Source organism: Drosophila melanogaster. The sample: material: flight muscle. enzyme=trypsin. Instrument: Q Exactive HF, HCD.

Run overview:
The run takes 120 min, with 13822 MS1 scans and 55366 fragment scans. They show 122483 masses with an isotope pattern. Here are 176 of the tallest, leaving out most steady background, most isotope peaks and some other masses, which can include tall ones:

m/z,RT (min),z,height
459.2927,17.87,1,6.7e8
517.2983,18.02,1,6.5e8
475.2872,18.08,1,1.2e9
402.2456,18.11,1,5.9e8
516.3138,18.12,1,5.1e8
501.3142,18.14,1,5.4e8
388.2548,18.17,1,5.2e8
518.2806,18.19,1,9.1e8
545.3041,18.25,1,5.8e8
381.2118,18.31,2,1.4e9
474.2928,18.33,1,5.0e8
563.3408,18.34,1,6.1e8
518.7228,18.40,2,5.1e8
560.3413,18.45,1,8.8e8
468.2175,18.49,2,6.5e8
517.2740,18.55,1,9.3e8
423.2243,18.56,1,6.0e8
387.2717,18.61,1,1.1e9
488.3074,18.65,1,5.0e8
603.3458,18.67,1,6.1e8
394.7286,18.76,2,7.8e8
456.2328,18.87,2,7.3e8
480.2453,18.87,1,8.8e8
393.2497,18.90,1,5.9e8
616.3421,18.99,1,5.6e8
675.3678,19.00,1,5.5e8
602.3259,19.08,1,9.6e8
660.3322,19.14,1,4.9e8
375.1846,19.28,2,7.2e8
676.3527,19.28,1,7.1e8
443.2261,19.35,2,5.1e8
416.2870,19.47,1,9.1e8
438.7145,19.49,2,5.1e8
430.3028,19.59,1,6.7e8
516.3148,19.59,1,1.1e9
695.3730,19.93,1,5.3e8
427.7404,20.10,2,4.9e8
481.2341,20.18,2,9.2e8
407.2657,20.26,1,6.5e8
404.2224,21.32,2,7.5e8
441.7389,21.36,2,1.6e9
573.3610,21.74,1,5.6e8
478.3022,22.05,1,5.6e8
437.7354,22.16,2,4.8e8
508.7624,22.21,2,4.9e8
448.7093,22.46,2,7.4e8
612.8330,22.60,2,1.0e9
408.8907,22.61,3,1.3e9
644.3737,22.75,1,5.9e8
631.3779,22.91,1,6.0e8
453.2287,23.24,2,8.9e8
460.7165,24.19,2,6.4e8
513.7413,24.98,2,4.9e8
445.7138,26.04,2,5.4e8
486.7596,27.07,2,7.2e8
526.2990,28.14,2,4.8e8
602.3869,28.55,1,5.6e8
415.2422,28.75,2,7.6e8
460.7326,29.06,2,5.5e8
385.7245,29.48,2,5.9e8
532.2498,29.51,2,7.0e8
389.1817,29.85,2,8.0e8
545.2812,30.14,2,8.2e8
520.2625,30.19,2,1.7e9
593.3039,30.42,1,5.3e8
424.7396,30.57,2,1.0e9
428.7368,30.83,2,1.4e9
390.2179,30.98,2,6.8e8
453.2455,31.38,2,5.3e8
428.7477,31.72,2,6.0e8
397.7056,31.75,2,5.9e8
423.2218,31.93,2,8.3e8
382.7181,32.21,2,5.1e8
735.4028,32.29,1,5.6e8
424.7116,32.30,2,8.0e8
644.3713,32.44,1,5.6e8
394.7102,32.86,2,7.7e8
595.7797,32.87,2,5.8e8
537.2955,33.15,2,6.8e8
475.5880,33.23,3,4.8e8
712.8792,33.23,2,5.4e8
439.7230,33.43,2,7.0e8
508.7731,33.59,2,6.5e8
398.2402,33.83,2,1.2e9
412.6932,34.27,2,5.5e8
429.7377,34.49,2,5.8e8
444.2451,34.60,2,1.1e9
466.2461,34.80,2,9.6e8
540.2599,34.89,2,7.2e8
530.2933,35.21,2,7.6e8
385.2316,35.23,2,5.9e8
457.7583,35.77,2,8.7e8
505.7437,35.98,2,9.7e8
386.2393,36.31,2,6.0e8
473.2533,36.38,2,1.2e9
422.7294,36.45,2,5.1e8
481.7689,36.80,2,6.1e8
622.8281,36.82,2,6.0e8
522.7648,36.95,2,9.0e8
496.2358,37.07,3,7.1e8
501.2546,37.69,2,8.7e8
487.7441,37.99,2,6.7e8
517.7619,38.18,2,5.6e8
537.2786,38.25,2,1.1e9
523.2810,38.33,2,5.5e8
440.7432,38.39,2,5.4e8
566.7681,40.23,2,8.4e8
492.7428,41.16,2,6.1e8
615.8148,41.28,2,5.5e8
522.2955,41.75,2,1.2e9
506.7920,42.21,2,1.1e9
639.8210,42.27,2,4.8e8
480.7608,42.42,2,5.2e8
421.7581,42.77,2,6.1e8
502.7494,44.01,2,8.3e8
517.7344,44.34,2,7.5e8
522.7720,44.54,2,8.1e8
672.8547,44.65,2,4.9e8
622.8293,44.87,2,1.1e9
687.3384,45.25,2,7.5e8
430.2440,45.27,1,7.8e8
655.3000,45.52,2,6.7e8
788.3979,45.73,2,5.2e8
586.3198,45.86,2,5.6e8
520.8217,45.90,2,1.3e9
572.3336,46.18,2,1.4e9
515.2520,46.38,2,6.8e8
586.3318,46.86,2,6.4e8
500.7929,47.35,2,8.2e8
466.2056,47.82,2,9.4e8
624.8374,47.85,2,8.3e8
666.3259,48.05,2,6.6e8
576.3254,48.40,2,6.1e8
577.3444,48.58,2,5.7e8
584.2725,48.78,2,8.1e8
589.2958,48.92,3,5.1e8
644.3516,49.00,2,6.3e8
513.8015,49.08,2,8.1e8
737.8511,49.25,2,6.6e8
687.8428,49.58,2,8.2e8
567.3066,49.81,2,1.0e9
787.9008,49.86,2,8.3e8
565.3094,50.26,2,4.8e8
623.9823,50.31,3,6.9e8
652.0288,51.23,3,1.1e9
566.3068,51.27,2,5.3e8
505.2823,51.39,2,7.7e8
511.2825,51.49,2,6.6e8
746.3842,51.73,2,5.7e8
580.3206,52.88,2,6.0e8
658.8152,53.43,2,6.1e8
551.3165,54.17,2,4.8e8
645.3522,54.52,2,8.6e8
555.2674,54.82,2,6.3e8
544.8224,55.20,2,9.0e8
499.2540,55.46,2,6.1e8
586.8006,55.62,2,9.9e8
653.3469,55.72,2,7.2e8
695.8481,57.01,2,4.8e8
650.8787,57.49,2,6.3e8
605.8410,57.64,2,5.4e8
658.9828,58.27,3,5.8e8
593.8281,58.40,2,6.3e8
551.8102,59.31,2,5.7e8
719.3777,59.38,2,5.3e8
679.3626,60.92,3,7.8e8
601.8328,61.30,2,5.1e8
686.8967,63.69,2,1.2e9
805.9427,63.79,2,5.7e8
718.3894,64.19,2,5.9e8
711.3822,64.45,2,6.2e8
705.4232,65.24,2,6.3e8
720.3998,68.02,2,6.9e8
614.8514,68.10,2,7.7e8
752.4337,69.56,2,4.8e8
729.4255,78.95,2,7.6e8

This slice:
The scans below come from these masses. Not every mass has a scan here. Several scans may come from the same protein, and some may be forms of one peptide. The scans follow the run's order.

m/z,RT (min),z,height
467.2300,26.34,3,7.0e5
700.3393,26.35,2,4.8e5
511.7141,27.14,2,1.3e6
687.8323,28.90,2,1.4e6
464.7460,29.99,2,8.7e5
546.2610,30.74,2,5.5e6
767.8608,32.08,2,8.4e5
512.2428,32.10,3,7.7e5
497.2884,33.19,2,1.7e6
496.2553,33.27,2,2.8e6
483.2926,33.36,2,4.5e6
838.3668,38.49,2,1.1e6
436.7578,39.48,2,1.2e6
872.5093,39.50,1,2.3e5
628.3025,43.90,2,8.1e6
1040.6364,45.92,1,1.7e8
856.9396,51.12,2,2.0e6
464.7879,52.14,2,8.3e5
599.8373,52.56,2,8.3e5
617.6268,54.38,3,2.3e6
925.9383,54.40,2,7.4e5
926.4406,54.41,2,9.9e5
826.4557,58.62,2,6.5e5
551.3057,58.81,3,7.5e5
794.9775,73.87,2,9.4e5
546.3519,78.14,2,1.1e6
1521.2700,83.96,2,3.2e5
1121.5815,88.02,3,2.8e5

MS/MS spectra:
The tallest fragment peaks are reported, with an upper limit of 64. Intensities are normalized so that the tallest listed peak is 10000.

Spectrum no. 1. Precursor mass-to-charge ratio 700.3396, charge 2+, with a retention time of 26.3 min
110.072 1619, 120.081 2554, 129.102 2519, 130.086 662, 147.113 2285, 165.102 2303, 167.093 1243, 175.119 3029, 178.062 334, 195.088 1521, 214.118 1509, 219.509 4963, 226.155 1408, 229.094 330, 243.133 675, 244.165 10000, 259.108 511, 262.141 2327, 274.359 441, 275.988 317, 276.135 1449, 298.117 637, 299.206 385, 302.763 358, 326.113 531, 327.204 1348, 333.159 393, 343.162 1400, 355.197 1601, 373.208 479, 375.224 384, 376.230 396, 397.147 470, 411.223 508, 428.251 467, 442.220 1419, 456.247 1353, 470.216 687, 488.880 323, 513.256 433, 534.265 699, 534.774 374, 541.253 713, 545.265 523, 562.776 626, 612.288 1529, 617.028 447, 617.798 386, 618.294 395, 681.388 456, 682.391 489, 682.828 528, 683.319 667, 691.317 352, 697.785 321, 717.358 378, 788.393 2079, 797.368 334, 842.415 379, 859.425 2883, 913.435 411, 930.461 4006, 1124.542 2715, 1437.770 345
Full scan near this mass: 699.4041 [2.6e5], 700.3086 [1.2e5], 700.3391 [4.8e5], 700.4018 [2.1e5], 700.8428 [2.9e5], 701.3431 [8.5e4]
Proposed sequence: FQGHAAANNNLDK
Confidence: 0.99
Source protein: Disks large 1 tumor suppressor protein (dlg1, P31007)
Matched peaks: 147.113 [y1] | 262.141 [y2] | 375.224 [y3] | 717.358 [y6] | 788.393 [y7] | 859.425 [y8] | 930.461 [y9] | 534.265 [y10²⁺] | 1124.542 [y11] | 562.776 [y11²⁺] | 276.135 [b2] | 333.159 [b3] | 470.216 [b4] | 541.253 [b5] | 612.288 [b6] | 683.319 [b7] | 797.368 [b8] | 129.102 [y1-H2O] | 130.086 [y1-NH3] | 913.435 [y9-NH3] | 617.798 [y12-H2O²⁺] | 618.294 [y12-NH3²⁺] | 259.108 [b2-NH3] | 442.220 [a4] | 513.256 [a5] | 167.093 [int(GH-CO)] | 195.088 [int(GH)] | 214.118 [int(AAA)] | 229.094 [int(NN)] | 343.162 [int(NLD)] | 110.072 [imm(H)] | 120.081 [imm(F)]

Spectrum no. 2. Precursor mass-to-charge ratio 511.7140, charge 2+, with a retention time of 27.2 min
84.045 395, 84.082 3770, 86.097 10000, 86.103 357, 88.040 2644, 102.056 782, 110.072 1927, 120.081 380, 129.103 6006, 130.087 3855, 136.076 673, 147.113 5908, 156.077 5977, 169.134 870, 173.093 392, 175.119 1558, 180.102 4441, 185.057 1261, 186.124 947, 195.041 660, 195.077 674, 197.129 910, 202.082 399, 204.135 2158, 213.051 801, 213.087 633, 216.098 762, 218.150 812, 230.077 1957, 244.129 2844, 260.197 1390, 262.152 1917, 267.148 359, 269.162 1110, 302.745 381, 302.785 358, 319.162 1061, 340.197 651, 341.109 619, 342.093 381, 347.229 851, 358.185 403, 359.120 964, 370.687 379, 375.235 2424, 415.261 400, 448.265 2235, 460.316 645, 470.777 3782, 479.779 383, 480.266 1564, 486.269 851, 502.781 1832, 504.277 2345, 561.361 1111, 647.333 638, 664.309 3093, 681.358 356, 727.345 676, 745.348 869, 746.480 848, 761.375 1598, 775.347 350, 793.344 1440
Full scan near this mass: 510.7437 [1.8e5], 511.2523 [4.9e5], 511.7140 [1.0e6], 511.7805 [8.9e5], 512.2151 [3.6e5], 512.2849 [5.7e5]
Proposed sequence: DNEC[Carbamidomethyl]ELSR
Confidence: 0.99
Source protein: Tetraspanin (Tsp96F, A0A0B4KH03)
Matched peaks: 175.119 [y1] | 262.152 [y2] | 375.235 [y3] | 504.277 [y4] | 664.309 [y5] | 793.344 [y6] | 230.077 [b2] | 359.120 [b3] | 486.269 [y4-H2O] | 244.129 [y4-NH3²⁺] | 775.347 [y6-H2O] | 213.051 [b2-NH3] | 341.109 [b3-H2O] | 342.093 [b3-NH3] | 88.040 [a1] | 202.082 [a2] | 84.045 [imm(E-H2O)] | 86.097 [imm(L/I)] | 102.056 [imm(E)]

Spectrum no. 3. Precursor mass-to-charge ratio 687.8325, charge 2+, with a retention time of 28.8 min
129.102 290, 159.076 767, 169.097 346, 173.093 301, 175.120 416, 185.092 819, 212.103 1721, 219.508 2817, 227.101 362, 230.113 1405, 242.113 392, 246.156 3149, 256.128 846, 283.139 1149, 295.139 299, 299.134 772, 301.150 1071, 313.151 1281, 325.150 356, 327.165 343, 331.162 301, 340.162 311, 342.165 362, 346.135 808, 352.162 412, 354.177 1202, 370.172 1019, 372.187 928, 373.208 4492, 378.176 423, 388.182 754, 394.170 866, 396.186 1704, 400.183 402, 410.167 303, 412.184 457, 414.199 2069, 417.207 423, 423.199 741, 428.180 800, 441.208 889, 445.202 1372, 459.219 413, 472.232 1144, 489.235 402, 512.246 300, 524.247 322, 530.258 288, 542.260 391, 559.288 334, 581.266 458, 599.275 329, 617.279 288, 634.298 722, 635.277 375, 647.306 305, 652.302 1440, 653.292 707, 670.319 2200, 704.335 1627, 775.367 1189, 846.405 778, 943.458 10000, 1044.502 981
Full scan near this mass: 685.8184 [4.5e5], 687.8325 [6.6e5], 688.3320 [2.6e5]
Proposed sequence: GTATTPAAGSAAGDAR
Confidence: 0.99
Source protein: Disks large 1 tumor suppressor protein (dlg1, P31007)
Matched peaks: 175.120 [y1] | 246.156 [y2] | 489.235 [y5] | 647.306 [y7] | 704.335 [y8] | 775.367 [y9] | 388.182 [y9²⁺] | 846.405 [y10] | 943.458 [y11] | 472.232 [y11²⁺] | 1044.502 [y12] | 159.076 [b2] | 230.113 [b3] | 331.162 [b4] | 542.260 [y6-H2O] | 212.103 [b3-H2O] | 313.151 [b4-H2O] | 414.199 [b5-H2O] | 169.097 [int(PA)] | 173.093 [int(TA)]

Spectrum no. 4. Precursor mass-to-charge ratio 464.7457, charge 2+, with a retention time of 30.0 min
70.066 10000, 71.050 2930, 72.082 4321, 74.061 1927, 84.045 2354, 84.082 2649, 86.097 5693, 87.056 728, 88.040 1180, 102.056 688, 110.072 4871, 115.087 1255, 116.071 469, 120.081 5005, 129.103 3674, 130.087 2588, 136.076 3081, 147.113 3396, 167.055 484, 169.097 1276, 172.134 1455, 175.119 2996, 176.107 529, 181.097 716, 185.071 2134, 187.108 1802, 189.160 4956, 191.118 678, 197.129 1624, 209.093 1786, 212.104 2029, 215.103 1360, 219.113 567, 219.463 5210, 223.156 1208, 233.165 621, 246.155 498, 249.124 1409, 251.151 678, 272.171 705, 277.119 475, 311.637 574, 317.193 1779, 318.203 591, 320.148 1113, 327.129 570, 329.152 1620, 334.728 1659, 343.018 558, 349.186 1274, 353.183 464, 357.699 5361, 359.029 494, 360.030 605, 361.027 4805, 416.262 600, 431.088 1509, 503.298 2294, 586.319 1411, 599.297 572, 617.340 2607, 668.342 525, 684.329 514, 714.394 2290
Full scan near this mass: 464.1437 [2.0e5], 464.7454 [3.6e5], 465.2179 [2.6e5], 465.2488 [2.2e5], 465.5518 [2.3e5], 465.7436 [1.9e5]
Proposed sequence: VDPNSVAAR
Confidence: 0.99
Source protein: LD20793p (PeriA, O17452)
Matched peaks: 175.119 [y1] | 246.155 [y2] | 317.193 [y3] | 416.262 [y4] | 503.298 [y5] | 617.340 [y6] | 714.394 [y7] | 357.699 [y7²⁺] | 215.103 [b2] | 349.186 [y7-NH3²⁺] | 187.108 [a2] | 327.129 [int(DPN)] | 70.066 [imm(P)] | 72.082 [imm(V)] | 87.056 [imm(N)] | 88.040 [imm(D)]

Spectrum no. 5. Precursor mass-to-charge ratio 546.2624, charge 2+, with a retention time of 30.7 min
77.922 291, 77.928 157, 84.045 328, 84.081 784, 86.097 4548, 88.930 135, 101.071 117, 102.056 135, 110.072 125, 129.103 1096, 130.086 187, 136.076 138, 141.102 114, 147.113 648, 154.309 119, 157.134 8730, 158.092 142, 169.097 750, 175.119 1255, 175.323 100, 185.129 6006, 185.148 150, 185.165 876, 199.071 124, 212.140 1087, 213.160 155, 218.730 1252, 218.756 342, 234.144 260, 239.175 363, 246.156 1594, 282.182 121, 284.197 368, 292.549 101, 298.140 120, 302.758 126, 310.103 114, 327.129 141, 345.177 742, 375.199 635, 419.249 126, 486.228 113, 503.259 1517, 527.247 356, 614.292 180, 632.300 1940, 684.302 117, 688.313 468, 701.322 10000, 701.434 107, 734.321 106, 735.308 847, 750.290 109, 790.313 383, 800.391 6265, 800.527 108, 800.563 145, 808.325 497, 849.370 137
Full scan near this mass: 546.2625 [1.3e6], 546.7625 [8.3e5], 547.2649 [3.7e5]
Proposed sequence: no confident match

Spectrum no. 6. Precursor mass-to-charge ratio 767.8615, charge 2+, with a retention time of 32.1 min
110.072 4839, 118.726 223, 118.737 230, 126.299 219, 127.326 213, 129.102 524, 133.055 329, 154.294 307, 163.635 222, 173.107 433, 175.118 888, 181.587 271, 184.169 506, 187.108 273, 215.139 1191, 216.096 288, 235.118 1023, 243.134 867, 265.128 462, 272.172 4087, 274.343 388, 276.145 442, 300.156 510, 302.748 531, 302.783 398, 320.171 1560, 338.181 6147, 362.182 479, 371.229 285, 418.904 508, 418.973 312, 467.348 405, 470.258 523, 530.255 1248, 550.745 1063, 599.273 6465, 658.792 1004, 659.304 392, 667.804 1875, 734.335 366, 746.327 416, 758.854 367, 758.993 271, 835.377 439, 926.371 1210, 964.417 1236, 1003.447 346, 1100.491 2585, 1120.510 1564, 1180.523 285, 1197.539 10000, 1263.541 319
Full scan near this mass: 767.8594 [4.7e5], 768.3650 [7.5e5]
Proposed sequence: TVHPPQETDEEPR
Confidence: 0.99
Source protein: Large ribosomal subunit protein uL22m (mRpL22, Q9VXB5)
Matched peaks: 175.118 [y1] | 272.172 [y2] | 530.255 [y4] | 746.327 [y6] | 1100.491 [y9] | 550.745 [y9²⁺] | 1197.539 [y10] | 599.273 [y10²⁺] | 667.804 [y11²⁺] | 338.181 [b3] | 1263.541 [b11] | 1180.523 [y10-NH3] | 658.792 [y11-H2O²⁺] | 320.171 [b3-H2O] | 758.854 [precursor-H2O²⁺] | 235.118 [int(HP)] | 110.072 [imm(H)]

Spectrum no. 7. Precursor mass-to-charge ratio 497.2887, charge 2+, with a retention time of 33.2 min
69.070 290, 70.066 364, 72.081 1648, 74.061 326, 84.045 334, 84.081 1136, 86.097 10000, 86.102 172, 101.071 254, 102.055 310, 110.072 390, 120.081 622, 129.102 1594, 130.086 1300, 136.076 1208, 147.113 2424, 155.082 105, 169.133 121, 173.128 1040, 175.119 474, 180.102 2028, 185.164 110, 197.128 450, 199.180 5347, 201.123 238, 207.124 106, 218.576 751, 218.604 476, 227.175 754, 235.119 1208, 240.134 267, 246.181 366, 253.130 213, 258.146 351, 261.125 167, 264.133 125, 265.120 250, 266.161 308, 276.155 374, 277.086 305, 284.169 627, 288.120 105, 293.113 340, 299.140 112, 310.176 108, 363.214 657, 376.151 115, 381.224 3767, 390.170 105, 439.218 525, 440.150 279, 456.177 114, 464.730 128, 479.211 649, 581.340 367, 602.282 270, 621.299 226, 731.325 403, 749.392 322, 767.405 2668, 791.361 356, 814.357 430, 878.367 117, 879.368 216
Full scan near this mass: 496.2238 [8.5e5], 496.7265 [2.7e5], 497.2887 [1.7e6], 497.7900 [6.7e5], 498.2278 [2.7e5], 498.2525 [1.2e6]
Proposed sequence: LIGETVPHK
Confidence: 0.99
Source protein: NAD(+) hydrolase sarm1 (Sarm, Q6IDD9)
Matched peaks: 147.113 [y1] | 284.169 [y2] | 381.224 [y3] | 581.340 [y5] | 767.405 [y7] | 227.175 [b2] | 129.102 [y1-H2O] | 130.086 [y1-NH3] | 266.161 [y2-H2O] | 363.214 [y3-H2O] | 749.392 [y7-H2O] | 199.180 [a2] | 169.133 [int(VP-CO)] | 173.128 [int(TV-CO)] | 197.128 [int(VP)] | 201.123 [int(TV)] | 207.124 [int(PH-CO)] | 235.119 [int(PH)] | 288.120 [int(GET)] | 70.066 [imm(P)] | 72.081 [imm(V)] | 74.061 [imm(T)] | 84.045 [imm(E-H2O)] | 84.081 [imm(K-NH3)] | 86.097 [imm(L/I)] | 102.055 [imm(E)] | 110.072 [imm(H)]
Likely co-fragmented peptide: IM[Oxidation]EYYEK [z=2] - 261.125 [b2] | 276.155 [y2] | 390.170 [b3] | 439.218 [y3] | 602.282 [y4] | 731.325 [y5]

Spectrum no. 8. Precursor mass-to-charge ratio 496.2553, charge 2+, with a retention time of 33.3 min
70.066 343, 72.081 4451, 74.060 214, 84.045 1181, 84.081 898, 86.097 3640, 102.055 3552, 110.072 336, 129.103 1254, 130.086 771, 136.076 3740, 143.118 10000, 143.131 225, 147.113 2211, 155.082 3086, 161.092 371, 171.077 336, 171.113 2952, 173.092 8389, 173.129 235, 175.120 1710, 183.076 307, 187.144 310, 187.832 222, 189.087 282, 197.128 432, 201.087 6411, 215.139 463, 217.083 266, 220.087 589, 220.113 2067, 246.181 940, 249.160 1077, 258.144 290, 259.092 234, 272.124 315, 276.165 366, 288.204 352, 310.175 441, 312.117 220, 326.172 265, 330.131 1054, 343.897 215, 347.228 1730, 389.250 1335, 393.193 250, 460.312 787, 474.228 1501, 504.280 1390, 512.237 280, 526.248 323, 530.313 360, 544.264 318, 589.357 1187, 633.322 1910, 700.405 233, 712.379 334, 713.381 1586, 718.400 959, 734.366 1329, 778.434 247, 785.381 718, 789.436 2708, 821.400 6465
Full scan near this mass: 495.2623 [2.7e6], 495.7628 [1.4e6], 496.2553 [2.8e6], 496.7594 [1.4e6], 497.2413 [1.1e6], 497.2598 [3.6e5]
Proposed sequence: AVSTEDITR
Confidence: 0.99
Source protein: Disks large 1 tumor suppressor protein (dlg1, P31007)
Matched peaks: 175.120 [y1] | 276.165 [y2] | 389.250 [y3] | 504.280 [y4] | 633.322 [y5] | 734.366 [y6] | 821.400 [y7] | 171.113 [b2] | 258.144 [b3] | 143.118 [a2] | 72.081 [imm(V)] | 74.060 [imm(T)] | 84.045 [imm(E-H2O)] | 86.097 [imm(L/I)] | 102.055 [imm(E)]

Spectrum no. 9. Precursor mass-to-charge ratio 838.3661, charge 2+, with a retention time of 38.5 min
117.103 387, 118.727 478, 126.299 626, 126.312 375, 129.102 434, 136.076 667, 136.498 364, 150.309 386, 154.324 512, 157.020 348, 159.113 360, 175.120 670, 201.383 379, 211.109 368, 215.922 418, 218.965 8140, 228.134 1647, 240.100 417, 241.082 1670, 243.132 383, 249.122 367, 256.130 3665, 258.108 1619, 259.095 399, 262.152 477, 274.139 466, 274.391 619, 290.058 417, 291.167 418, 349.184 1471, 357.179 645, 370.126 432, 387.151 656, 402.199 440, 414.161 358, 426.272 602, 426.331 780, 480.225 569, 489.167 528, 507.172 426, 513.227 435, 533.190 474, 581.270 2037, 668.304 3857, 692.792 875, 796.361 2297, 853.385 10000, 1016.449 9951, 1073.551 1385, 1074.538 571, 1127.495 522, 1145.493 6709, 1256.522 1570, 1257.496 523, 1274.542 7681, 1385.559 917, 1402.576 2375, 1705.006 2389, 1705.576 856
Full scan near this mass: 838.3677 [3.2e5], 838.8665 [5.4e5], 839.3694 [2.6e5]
Proposed sequence: SSVQEEYGQSTMSSR
Confidence: 0.99
Source protein: Tetraspanin (Tsp96F, A0A0B4KH03)
Matched peaks: 175.120 [y1] | 262.152 [y2] | 349.184 [y3] | 480.225 [y4] | 581.270 [y5] | 668.304 [y6] | 796.361 [y7] | 853.385 [y8] | 1016.449 [y9] | 1145.493 [y10] | 1274.542 [y11] | 274.139 [b3] | 402.199 [b4] | 1256.522 [y11-H2O] | 1257.496 [y11-NH3] | 1385.559 [y12-NH3] | 692.792 [y12-H2O²⁺] | 256.130 [b3-H2O] | 513.227 [b5-H2O] | 228.134 [int(VQ)] | 240.100 [int(QE-H2O)] | 241.082 [int(EE-H2O)] | 258.108 [int(QE)] | 259.095 [int(EE)] | 357.179 [int(VQE)] | 387.151 [int(QEE)] | 136.076 [imm(Y)]

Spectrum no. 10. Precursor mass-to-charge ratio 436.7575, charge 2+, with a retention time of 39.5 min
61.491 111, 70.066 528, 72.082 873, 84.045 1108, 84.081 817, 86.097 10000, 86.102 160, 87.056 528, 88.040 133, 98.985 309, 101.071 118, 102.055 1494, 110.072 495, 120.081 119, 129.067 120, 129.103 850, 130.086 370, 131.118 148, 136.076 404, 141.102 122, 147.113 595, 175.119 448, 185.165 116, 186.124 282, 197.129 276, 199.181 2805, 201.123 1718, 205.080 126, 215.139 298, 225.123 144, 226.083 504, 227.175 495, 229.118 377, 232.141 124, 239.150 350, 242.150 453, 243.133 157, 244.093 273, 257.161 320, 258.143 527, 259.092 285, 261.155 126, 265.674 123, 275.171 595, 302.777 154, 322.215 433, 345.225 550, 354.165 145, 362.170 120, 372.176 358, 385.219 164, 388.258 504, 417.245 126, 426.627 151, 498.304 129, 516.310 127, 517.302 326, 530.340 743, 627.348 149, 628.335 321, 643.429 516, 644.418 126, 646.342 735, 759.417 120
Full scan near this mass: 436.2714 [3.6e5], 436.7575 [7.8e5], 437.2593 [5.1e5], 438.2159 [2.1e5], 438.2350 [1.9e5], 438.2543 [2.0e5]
Proposed sequence: LLEEIQK
Confidence: 0.98
Source protein: LD34147p (Dmel\CG5080, Q7K3E2)
Matched peaks: 147.113 [y1] | 275.171 [y2] | 388.258 [y3] | 517.302 [y4] | 646.342 [y5] | 759.417 [y6] | 227.175 [b2] | 129.103 [y1-H2O] | 130.086 [y1-NH3] | 257.161 [y2-H2O] | 258.143 [y2-NH3] | 628.335 [y5-H2O] | 199.181 [a2] | 215.139 [int(LE-CO)] | 225.123 [int(LE-H2O)] | 242.150 [int(IQ)] | 243.133 [int(LE)] | 259.092 [int(EE)] | 354.165 [int(LEE-H2O)] | 372.176 [int(LEE)] | 84.045 [imm(E-H2O)] | 84.081 [imm(K-NH3)] | 86.097 [imm(L/I)] | 101.071 [imm(Q)] | 102.055 [imm(E)]

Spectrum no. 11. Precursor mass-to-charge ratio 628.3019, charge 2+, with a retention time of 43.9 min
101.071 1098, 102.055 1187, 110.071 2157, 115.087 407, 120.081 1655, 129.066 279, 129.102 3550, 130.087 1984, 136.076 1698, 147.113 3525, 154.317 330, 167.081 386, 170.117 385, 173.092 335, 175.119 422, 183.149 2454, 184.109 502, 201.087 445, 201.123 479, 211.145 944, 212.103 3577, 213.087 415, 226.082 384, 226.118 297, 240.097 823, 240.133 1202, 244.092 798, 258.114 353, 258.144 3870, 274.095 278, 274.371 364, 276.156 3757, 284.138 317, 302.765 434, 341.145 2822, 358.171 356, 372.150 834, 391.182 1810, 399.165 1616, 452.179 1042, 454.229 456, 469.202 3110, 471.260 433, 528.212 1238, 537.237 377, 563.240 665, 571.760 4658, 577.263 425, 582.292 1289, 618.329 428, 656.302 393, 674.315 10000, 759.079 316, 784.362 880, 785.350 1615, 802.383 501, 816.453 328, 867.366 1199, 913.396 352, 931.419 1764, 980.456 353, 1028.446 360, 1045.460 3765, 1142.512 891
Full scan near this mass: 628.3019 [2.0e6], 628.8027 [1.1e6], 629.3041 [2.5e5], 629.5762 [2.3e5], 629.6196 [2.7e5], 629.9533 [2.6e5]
Proposed sequence: LPNEQPWDEK
Confidence: 0.99
Source protein: Large ribosomal subunit protein uL18m (mRpL18, Q9XY36)
Matched peaks: 147.113 [y1] | 276.156 [y2] | 391.182 [y3] | 577.263 [y4] | 674.315 [y5] | 802.383 [y6] | 931.419 [y7] | 1045.460 [y8] | 1142.512 [y9] | 571.760 [y9²⁺] | 211.145 [b2] | 454.229 [b4] | 582.292 [b5] | 980.456 [b8] | 129.102 [y1-H2O] | 130.087 [y1-NH3] | 258.144 [y2-H2O] | 656.302 [y5-H2O] | 784.362 [y6-H2O] | 785.350 [y6-NH3] | 913.396 [y7-H2O] | 1028.446 [y8-NH3] | 563.240 [y9-NH3²⁺] | 183.149 [a2] | 184.109 [int(PN-CO)] | 212.103 [int(PN)] | 226.082 [int(NE-H2O)] | 226.118 [int(QP)] | 244.092 [int(NE)] | 284.138 [int(PW)] | 341.145 [int(PNE)] | 372.150 [int(NEQ)] | 399.165 [int(PWD)] | 469.202 [int(PNEQ)] | 528.212 [int(PWDE)] | 101.071 [imm(Q)] | 102.055 [imm(E)]

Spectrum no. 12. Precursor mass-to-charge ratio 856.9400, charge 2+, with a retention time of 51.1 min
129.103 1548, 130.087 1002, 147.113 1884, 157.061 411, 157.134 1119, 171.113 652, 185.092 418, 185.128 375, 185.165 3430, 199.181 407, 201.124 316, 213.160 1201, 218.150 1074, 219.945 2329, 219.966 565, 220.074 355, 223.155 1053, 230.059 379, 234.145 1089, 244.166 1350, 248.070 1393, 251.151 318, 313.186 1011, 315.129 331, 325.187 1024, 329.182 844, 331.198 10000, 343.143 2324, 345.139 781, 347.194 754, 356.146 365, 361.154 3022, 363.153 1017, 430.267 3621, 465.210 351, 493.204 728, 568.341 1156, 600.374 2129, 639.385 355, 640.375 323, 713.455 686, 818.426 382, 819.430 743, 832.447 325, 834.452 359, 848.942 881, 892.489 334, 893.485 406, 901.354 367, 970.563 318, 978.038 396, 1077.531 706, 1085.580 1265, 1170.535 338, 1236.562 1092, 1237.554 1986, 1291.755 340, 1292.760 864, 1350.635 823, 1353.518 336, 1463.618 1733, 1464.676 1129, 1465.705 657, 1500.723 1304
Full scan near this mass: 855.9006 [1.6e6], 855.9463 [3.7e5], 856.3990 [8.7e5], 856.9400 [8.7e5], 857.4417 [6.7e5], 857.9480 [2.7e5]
Proposed sequence: VLGDNEDEQIGIVPSK
Confidence: 0.99
Source protein: Disks large 1 tumor suppressor protein (dlg1, P31007)
Matched peaks: 147.113 [y1] | 234.145 [y2] | 331.198 [y3] | 430.267 [y4] | 600.374 [y6] | 713.455 [y7] | 970.563 [y9] | 1085.580 [y10] | 1500.723 [y14] | 213.160 [b2] | 1170.535 [b11] | 129.103 [y1-H2O] | 130.087 [y1-NH3] | 313.186 [y3-H2O] | 185.165 [a2] | 171.113 [int(LG)] | 185.092 [int(PS)]

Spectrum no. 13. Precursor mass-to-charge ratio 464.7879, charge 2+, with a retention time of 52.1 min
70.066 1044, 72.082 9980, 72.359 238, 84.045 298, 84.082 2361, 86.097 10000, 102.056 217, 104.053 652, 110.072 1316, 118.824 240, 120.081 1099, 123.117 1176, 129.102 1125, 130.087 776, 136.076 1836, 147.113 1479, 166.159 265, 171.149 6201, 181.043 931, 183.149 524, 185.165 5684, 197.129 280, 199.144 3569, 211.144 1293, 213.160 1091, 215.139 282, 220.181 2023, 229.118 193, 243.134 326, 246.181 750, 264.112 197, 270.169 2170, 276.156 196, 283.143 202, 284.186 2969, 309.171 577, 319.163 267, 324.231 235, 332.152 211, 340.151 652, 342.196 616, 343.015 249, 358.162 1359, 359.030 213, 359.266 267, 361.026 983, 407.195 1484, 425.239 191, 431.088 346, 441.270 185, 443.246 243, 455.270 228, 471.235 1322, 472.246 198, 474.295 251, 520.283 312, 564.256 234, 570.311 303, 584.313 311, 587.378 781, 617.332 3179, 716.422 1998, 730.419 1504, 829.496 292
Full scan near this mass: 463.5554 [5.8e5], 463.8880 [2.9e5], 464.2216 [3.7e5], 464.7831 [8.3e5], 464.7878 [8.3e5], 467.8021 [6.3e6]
Proposed sequence: VIEIDLVK
Confidence: 0.99
Source protein: Disks large 1 tumor suppressor protein (dlg1, P31007)
Matched peaks: 147.113 [y1] | 246.181 [y2] | 359.266 [y3] | 474.295 [y4] | 587.378 [y5] | 716.422 [y6] | 829.496 [y7] | 213.160 [b2] | 342.196 [b3] | 570.311 [b5] | 129.102 [y1-H2O] | 130.087 [y1-NH3] | 185.165 [a2] | 215.139 [int(IE-CO)] | 229.118 [int(ID)] | 243.134 [int(IE)] | 340.151 [int(EID-H2O)] | 358.162 [int(EID)] | 441.270 [int(IDLV)] | 72.082 [imm(V)] | 84.045 [imm(E-H2O)] | 84.082 [imm(K-NH3)] | 86.097 [imm(L/I)] | 102.056 [imm(E)]
Likely co-fragmented peptide: VVLPLMEK [z=2] - 199.144 [b2] | 276.156 [y2] | 407.195 [y3] | 520.283 [y4] | 617.332 [y5] | 730.419 [y6]

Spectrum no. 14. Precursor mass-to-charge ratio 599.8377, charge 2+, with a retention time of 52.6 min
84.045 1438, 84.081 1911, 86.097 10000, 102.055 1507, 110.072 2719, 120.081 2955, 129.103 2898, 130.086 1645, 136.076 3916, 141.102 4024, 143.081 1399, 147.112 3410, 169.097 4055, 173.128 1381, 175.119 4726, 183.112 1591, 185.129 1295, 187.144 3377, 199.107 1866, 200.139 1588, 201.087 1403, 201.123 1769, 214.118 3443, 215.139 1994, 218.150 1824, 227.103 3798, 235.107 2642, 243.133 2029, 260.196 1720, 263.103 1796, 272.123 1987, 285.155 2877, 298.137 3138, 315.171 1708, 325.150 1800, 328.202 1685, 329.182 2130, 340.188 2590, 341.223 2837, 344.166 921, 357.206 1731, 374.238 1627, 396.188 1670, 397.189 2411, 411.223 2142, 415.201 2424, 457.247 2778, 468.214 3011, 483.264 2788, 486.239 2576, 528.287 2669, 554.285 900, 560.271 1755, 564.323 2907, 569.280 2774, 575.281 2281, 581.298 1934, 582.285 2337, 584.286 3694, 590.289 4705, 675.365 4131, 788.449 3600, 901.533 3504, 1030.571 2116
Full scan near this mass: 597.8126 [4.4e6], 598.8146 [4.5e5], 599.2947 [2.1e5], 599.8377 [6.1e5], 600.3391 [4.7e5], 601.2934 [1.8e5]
Proposed sequence: APELLSQIEAK
Confidence: 0.99
Source protein: LD34147p (Dmel\CG5080, Q7K3E2)
Matched peaks: 147.112 [y1] | 218.150 [y2] | 675.365 [y6] | 788.449 [y7] | 901.533 [y8] | 1030.571 [y9] | 564.323 [y10²⁺] | 169.097 [b2] | 298.137 [b3] | 411.223 [b4] | 129.103 [y1-H2O] | 130.086 [y1-NH3] | 200.139 [y2-H2O] | 201.123 [y2-NH3] | 329.182 [y3-H2O] | 141.102 [a2] | 340.188 [int(PEL)] | 84.045 [imm(E-H2O)] | 84.081 [imm(K-NH3)] | 86.097 [imm(L/I)] | 102.055 [imm(E)]

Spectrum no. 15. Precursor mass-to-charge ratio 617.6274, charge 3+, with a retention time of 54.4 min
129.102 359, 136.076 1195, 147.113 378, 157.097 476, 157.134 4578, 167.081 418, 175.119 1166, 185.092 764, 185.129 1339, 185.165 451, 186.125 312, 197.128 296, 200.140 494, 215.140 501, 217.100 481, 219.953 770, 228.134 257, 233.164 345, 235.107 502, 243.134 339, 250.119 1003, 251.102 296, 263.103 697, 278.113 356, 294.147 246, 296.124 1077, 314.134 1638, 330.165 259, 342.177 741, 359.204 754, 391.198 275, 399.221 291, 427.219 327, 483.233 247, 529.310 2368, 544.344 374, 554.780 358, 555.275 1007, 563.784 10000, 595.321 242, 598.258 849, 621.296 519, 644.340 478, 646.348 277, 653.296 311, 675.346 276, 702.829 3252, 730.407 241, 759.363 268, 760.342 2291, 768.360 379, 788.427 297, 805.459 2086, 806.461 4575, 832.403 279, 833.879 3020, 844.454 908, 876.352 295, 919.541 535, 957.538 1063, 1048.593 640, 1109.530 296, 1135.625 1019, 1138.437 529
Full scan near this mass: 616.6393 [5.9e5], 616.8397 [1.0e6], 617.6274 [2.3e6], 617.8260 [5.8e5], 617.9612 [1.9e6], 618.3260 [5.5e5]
Proposed sequence: ALFDYDPNRDDGLPSR
Confidence: 0.99
Source protein: Disks large 1 tumor suppressor protein (dlg1, P31007)
Matched peaks: 175.119 [y1] | 359.204 [y3] | 529.310 [y5] | 644.340 [y6] | 759.363 [y7] | 563.784 [y10²⁺] | 621.296 [y11²⁺] | 702.829 [y12²⁺] | 760.342 [y13²⁺] | 833.879 [y14²⁺] | 185.129 [b2] | 342.177 [y3-NH3] | 228.134 [y4-NH3²⁺] | 1109.530 [y10-NH3] | 554.780 [y10-H2O²⁺] | 555.275 [y10-NH3²⁺] | 157.134 [a2] | 157.097 [int(PS-CO)] | 167.081 [int(PS-H2O)] | 185.092 [int(PS)] | 235.107 [int(FD-CO)] | 263.103 [int(FD)] | 483.233 [int(DPNR)] | 598.258 [int(PNRDD)] | 136.076 [imm(Y)]

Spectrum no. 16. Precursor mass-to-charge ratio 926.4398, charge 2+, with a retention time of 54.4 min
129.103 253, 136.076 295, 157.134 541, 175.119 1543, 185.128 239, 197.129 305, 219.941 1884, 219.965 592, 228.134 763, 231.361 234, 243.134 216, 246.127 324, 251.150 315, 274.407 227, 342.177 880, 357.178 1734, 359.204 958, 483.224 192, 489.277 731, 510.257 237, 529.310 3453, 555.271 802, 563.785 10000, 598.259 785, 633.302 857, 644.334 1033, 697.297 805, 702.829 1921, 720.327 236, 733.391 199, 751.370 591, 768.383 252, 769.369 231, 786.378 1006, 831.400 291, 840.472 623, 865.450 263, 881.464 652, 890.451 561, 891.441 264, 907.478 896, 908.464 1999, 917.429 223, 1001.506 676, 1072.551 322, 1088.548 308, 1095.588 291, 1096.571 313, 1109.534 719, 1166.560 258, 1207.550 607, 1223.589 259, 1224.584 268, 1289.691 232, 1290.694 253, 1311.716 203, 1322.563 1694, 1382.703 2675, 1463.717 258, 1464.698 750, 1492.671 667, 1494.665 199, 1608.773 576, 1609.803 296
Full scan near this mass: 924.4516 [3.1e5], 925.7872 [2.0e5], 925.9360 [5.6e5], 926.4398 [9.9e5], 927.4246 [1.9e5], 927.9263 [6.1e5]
Proposed sequence: ALFDYDPNRDDGLPSR as its M+1 isotope
Confidence: 0.90
Source protein: Disks large 1 tumor suppressor protein (dlg1, P31007)
Matched peaks: 175.119 [y1] | 359.204 [y3] | 529.310 [y5] | 644.334 [y6] | 563.785 [y10²⁺] | 702.829 [y12²⁺] | 185.128 [b2] | 1207.550 [b10] | 1322.563 [b11] | 1492.671 [b13] | 342.177 [y3-NH3] | 1109.534 [y10-NH3] | 555.271 [y10-NH3²⁺] | 1223.589 [y11-H2O] | 157.134 [a2] | 917.429 [precursor-NH3²⁺] | 598.259 [int(PNRDD)] | 136.076 [imm(Y)] | 1224.584 [y11-H2O isotope]

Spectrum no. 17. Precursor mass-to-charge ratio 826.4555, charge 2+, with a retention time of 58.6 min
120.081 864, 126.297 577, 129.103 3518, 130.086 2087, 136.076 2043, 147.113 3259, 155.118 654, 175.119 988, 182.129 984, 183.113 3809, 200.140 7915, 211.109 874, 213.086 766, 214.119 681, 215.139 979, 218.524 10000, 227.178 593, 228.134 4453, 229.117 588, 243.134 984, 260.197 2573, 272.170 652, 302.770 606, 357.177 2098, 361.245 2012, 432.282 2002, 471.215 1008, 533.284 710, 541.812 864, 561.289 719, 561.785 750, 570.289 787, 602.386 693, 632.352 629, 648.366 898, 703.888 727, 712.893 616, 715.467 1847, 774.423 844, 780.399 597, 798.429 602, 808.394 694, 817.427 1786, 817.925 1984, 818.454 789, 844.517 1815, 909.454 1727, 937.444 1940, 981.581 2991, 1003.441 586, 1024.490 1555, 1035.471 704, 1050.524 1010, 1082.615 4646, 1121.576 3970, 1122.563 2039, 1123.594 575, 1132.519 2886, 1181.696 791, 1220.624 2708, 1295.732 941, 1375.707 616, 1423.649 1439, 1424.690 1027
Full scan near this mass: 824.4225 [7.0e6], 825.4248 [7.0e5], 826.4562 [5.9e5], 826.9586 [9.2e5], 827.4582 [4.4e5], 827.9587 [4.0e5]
Proposed sequence: NLENVTHELAVATLK
Confidence: 0.99
Source protein: Disks large 1 tumor suppressor protein (dlg1, P31007)
Matched peaks: 147.113 [y1] | 260.197 [y2] | 361.245 [y3] | 432.282 [y4] | 602.386 [y6] | 715.467 [y7] | 844.517 [y8] | 981.581 [y9] | 1082.615 [y10] | 541.812 [y10²⁺] | 1181.696 [y11] | 1295.732 [y12] | 648.366 [y12²⁺] | 712.893 [y13²⁺] | 228.134 [b2] | 357.177 [b3] | 471.215 [b4] | 570.289 [b5] | 808.394 [b7] | 937.444 [b8] | 1050.524 [b9] | 1121.576 [b10] | 561.289 [b10²⁺] | 1220.624 [b11] | 129.103 [y1-H2O] | 130.086 [y1-NH3] | 703.888 [y13-H2O²⁺] | 211.109 [b2-NH3] | 1375.707 [b13-NH3] | 200.140 [a2] | 780.399 [a7] | 214.119 [int(NV)] | 215.139 [int(TL)] | 243.134 [int(LE)]

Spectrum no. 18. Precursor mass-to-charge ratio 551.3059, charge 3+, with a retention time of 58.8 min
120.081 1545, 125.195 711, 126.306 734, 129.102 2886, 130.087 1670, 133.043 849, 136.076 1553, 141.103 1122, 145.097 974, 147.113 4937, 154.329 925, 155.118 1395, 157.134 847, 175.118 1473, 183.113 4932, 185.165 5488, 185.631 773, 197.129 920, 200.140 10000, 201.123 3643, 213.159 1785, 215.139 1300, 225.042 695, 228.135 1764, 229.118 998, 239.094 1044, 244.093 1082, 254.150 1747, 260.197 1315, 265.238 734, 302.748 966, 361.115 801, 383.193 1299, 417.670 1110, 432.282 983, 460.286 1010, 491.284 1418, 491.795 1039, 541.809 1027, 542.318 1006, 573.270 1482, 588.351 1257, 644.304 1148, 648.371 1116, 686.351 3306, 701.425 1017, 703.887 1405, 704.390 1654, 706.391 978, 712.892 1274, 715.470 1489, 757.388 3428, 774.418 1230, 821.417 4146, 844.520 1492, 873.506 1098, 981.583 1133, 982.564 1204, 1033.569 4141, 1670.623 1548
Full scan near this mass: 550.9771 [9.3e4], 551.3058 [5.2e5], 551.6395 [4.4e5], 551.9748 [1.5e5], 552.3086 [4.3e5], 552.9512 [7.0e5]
Same neutral mass as scan 17, in a different charge state and at about the same time. The peaks in common include that scan's y2, y4, y7, y8, y9, y10²⁺, y12²⁺ and y13²⁺.
Proposed sequence: NLENVTHELAVATLK
Confidence: 0.99
Source protein: Disks large 1 tumor suppressor protein (dlg1, P31007)
Matched peaks: 147.113 [y1] | 260.197 [y2] | 432.282 [y4] | 715.470 [y7] | 844.520 [y8] | 981.583 [y9] | 491.284 [y9²⁺] | 541.809 [y10²⁺] | 648.371 [y12²⁺] | 712.892 [y13²⁺] | 228.135 [b2] | 129.102 [y1-H2O] | 130.087 [y1-NH3] | 703.887 [y13-H2O²⁺] | 200.140 [a2] | 704.390 [y13-H2O²⁺ isotope]

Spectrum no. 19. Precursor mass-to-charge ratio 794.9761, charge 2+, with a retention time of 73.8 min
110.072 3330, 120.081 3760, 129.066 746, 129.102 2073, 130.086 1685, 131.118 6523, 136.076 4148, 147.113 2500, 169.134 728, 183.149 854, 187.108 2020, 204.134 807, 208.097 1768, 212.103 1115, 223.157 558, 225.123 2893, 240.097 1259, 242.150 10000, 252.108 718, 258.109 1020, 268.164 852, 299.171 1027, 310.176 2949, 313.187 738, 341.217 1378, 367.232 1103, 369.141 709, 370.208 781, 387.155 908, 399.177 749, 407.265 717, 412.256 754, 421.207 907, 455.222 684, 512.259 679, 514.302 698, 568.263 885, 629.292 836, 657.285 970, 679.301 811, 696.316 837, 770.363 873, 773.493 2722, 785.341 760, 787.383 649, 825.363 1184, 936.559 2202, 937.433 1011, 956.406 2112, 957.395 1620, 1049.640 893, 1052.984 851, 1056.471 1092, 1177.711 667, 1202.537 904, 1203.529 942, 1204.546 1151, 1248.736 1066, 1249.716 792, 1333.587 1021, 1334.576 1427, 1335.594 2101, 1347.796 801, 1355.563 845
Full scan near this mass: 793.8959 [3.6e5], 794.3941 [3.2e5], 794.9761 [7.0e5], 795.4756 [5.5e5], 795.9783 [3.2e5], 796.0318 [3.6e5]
Proposed sequence: LQVAQLYPVAVFIK
Confidence: 0.99
Source protein: Disks large 1 tumor suppressor protein (dlg1, P31007)
Matched peaks: 147.113 [y1] | 407.265 [y3] | 773.493 [y7] | 936.559 [y8] | 1049.640 [y9] | 1177.711 [y10] | 1248.736 [y11] | 1347.796 [y12] | 242.150 [b2] | 341.217 [b3] | 412.256 [b4] | 129.102 [y1-H2O] | 130.086 [y1-NH3] | 225.123 [b2-NH3] | 268.164 [int(PVA)] | 299.171 [int(QVA)] | 313.187 [int(AQL)] | 367.232 [int(PVAV)] | 514.302 [int(PVAVF)] | 120.081 [imm(F)] | 136.076 [imm(Y)]

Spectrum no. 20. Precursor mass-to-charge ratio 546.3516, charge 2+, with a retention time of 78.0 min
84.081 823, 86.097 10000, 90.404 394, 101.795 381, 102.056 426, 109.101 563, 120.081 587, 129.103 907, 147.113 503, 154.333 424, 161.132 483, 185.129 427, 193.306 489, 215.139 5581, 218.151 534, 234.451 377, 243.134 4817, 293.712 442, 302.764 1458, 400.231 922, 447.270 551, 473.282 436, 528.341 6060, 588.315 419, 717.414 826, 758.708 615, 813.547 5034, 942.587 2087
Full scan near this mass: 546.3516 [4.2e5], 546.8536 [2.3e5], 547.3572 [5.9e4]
Proposed sequence: no peptide assigned

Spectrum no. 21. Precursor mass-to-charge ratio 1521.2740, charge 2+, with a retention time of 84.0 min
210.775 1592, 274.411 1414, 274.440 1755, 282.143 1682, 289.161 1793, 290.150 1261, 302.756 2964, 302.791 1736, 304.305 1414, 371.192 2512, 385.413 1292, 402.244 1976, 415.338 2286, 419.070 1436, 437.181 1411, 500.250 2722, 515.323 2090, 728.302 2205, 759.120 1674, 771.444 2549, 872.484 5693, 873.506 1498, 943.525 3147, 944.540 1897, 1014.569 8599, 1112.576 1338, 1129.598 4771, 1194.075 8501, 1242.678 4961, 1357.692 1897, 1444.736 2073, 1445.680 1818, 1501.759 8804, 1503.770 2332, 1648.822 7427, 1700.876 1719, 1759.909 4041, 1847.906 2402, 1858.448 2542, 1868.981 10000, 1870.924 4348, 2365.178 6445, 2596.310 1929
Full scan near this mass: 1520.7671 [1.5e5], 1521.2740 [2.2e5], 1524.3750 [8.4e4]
Proposed sequence: IM[Oxidation]ASVFYEVSTRTQC[Carbamidomethyl]SFAAAMLRLGGR as its M+3 isotope
Confidence: 0.45
Other candidates: IMASVFYEVSTRTQC[Carbamidomethyl]SFAAAM[Oxidation]LRLGGR as its M+3 isotope (0.15); anything else (0.40)
Source protein: Multifunctional protein r (r, P05990), if the peptide is right
Matched peaks (first sequence): 289.161 [y3] | 402.244 [y4] | 873.506 [y8] | 944.540 [y9] | 500.250 [b5-H2O]

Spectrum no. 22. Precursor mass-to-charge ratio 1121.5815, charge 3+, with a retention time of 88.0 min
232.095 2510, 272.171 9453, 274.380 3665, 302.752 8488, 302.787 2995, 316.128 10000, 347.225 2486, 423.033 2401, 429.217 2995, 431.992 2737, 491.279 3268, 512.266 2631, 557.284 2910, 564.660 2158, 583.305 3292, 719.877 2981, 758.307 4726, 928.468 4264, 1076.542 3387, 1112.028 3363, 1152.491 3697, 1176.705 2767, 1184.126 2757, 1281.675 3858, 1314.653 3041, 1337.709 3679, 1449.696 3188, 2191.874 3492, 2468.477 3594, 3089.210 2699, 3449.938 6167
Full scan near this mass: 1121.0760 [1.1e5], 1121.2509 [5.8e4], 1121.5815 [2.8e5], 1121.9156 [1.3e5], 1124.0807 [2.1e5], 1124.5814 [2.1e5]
Proposed sequence: unassigned

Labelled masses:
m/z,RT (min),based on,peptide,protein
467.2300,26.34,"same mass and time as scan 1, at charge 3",FQGHAAANNNLDK,dlg1
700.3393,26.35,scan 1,FQGHAAANNNLDK,dlg1
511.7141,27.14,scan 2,DNEC[Carbamidomethyl]ELSR,Tsp96F
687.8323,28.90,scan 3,GTATTPAAGSAAGDAR,dlg1
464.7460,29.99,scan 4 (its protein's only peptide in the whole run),VDPNSVAAR,PeriA (rests on one peptide)
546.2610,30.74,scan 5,no label,-
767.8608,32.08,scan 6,TVHPPQETDEEPR,mRpL22
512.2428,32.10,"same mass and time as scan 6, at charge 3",TVHPPQETDEEPR,mRpL22
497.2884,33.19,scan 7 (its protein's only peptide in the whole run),LIGETVPHK,Sarm (rests on one peptide)
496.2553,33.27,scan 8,AVSTEDITR,dlg1
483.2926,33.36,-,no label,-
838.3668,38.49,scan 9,SSVQEEYGQSTMSSR,Tsp96F
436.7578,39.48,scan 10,LLEEIQK,LD34147p (Q7K3E2)
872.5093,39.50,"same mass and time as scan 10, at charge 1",LLEEIQK,LD34147p (Q7K3E2)
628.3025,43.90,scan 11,LPNEQPWDEK,mRpL18
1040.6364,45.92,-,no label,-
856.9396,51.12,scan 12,VLGDNEDEQIGIVPSK,dlg1
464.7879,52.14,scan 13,VIEIDLVK,dlg1
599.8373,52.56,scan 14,APELLSQIEAK,LD34147p (Q7K3E2)
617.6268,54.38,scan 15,ALFDYDPNRDDGLPSR,dlg1
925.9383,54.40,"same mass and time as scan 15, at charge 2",ALFDYDPNRDDGLPSR,dlg1
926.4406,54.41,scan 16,ALFDYDPNRDDGLPSR as its M+1 isotope,dlg1
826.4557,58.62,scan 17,NLENVTHELAVATLK,dlg1
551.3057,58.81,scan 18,NLENVTHELAVATLK,dlg1
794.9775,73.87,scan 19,LQVAQLYPVAVFIK,dlg1
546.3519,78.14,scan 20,no label,-
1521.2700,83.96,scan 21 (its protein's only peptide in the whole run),IM[Oxidation]ASVFYEVSTRTQC[Carbamidomethyl]SFAAAMLRLGGR as its M+3 isotope (only a guess),"r, if the peptide is right (rests on one peptide)"
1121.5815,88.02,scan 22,no label,-

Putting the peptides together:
- Scans 1, 3, 8, 12, 13, 15, 16, 17, 18 and 19: 8 peptides of Disks large 1 tumor suppressor protein (dlg1, P31007). These scans cover residues 304-319, 328-335, 393-407, 494-502, 627-642, 668-683, 699-711 and 884-897 of its 970 residues.
- Scans 2 and 9: 2 peptides of Tetraspanin (Tsp96F, A0A0B4KH03). These scans cover residues 123-137 and 197-204 of its 284 residues.
- Scans 10 and 14: 2 peptides of LD34147p (Dmel\CG5080, Q7K3E2). These scans cover residues 169-175 and 204-214 of its 554 residues.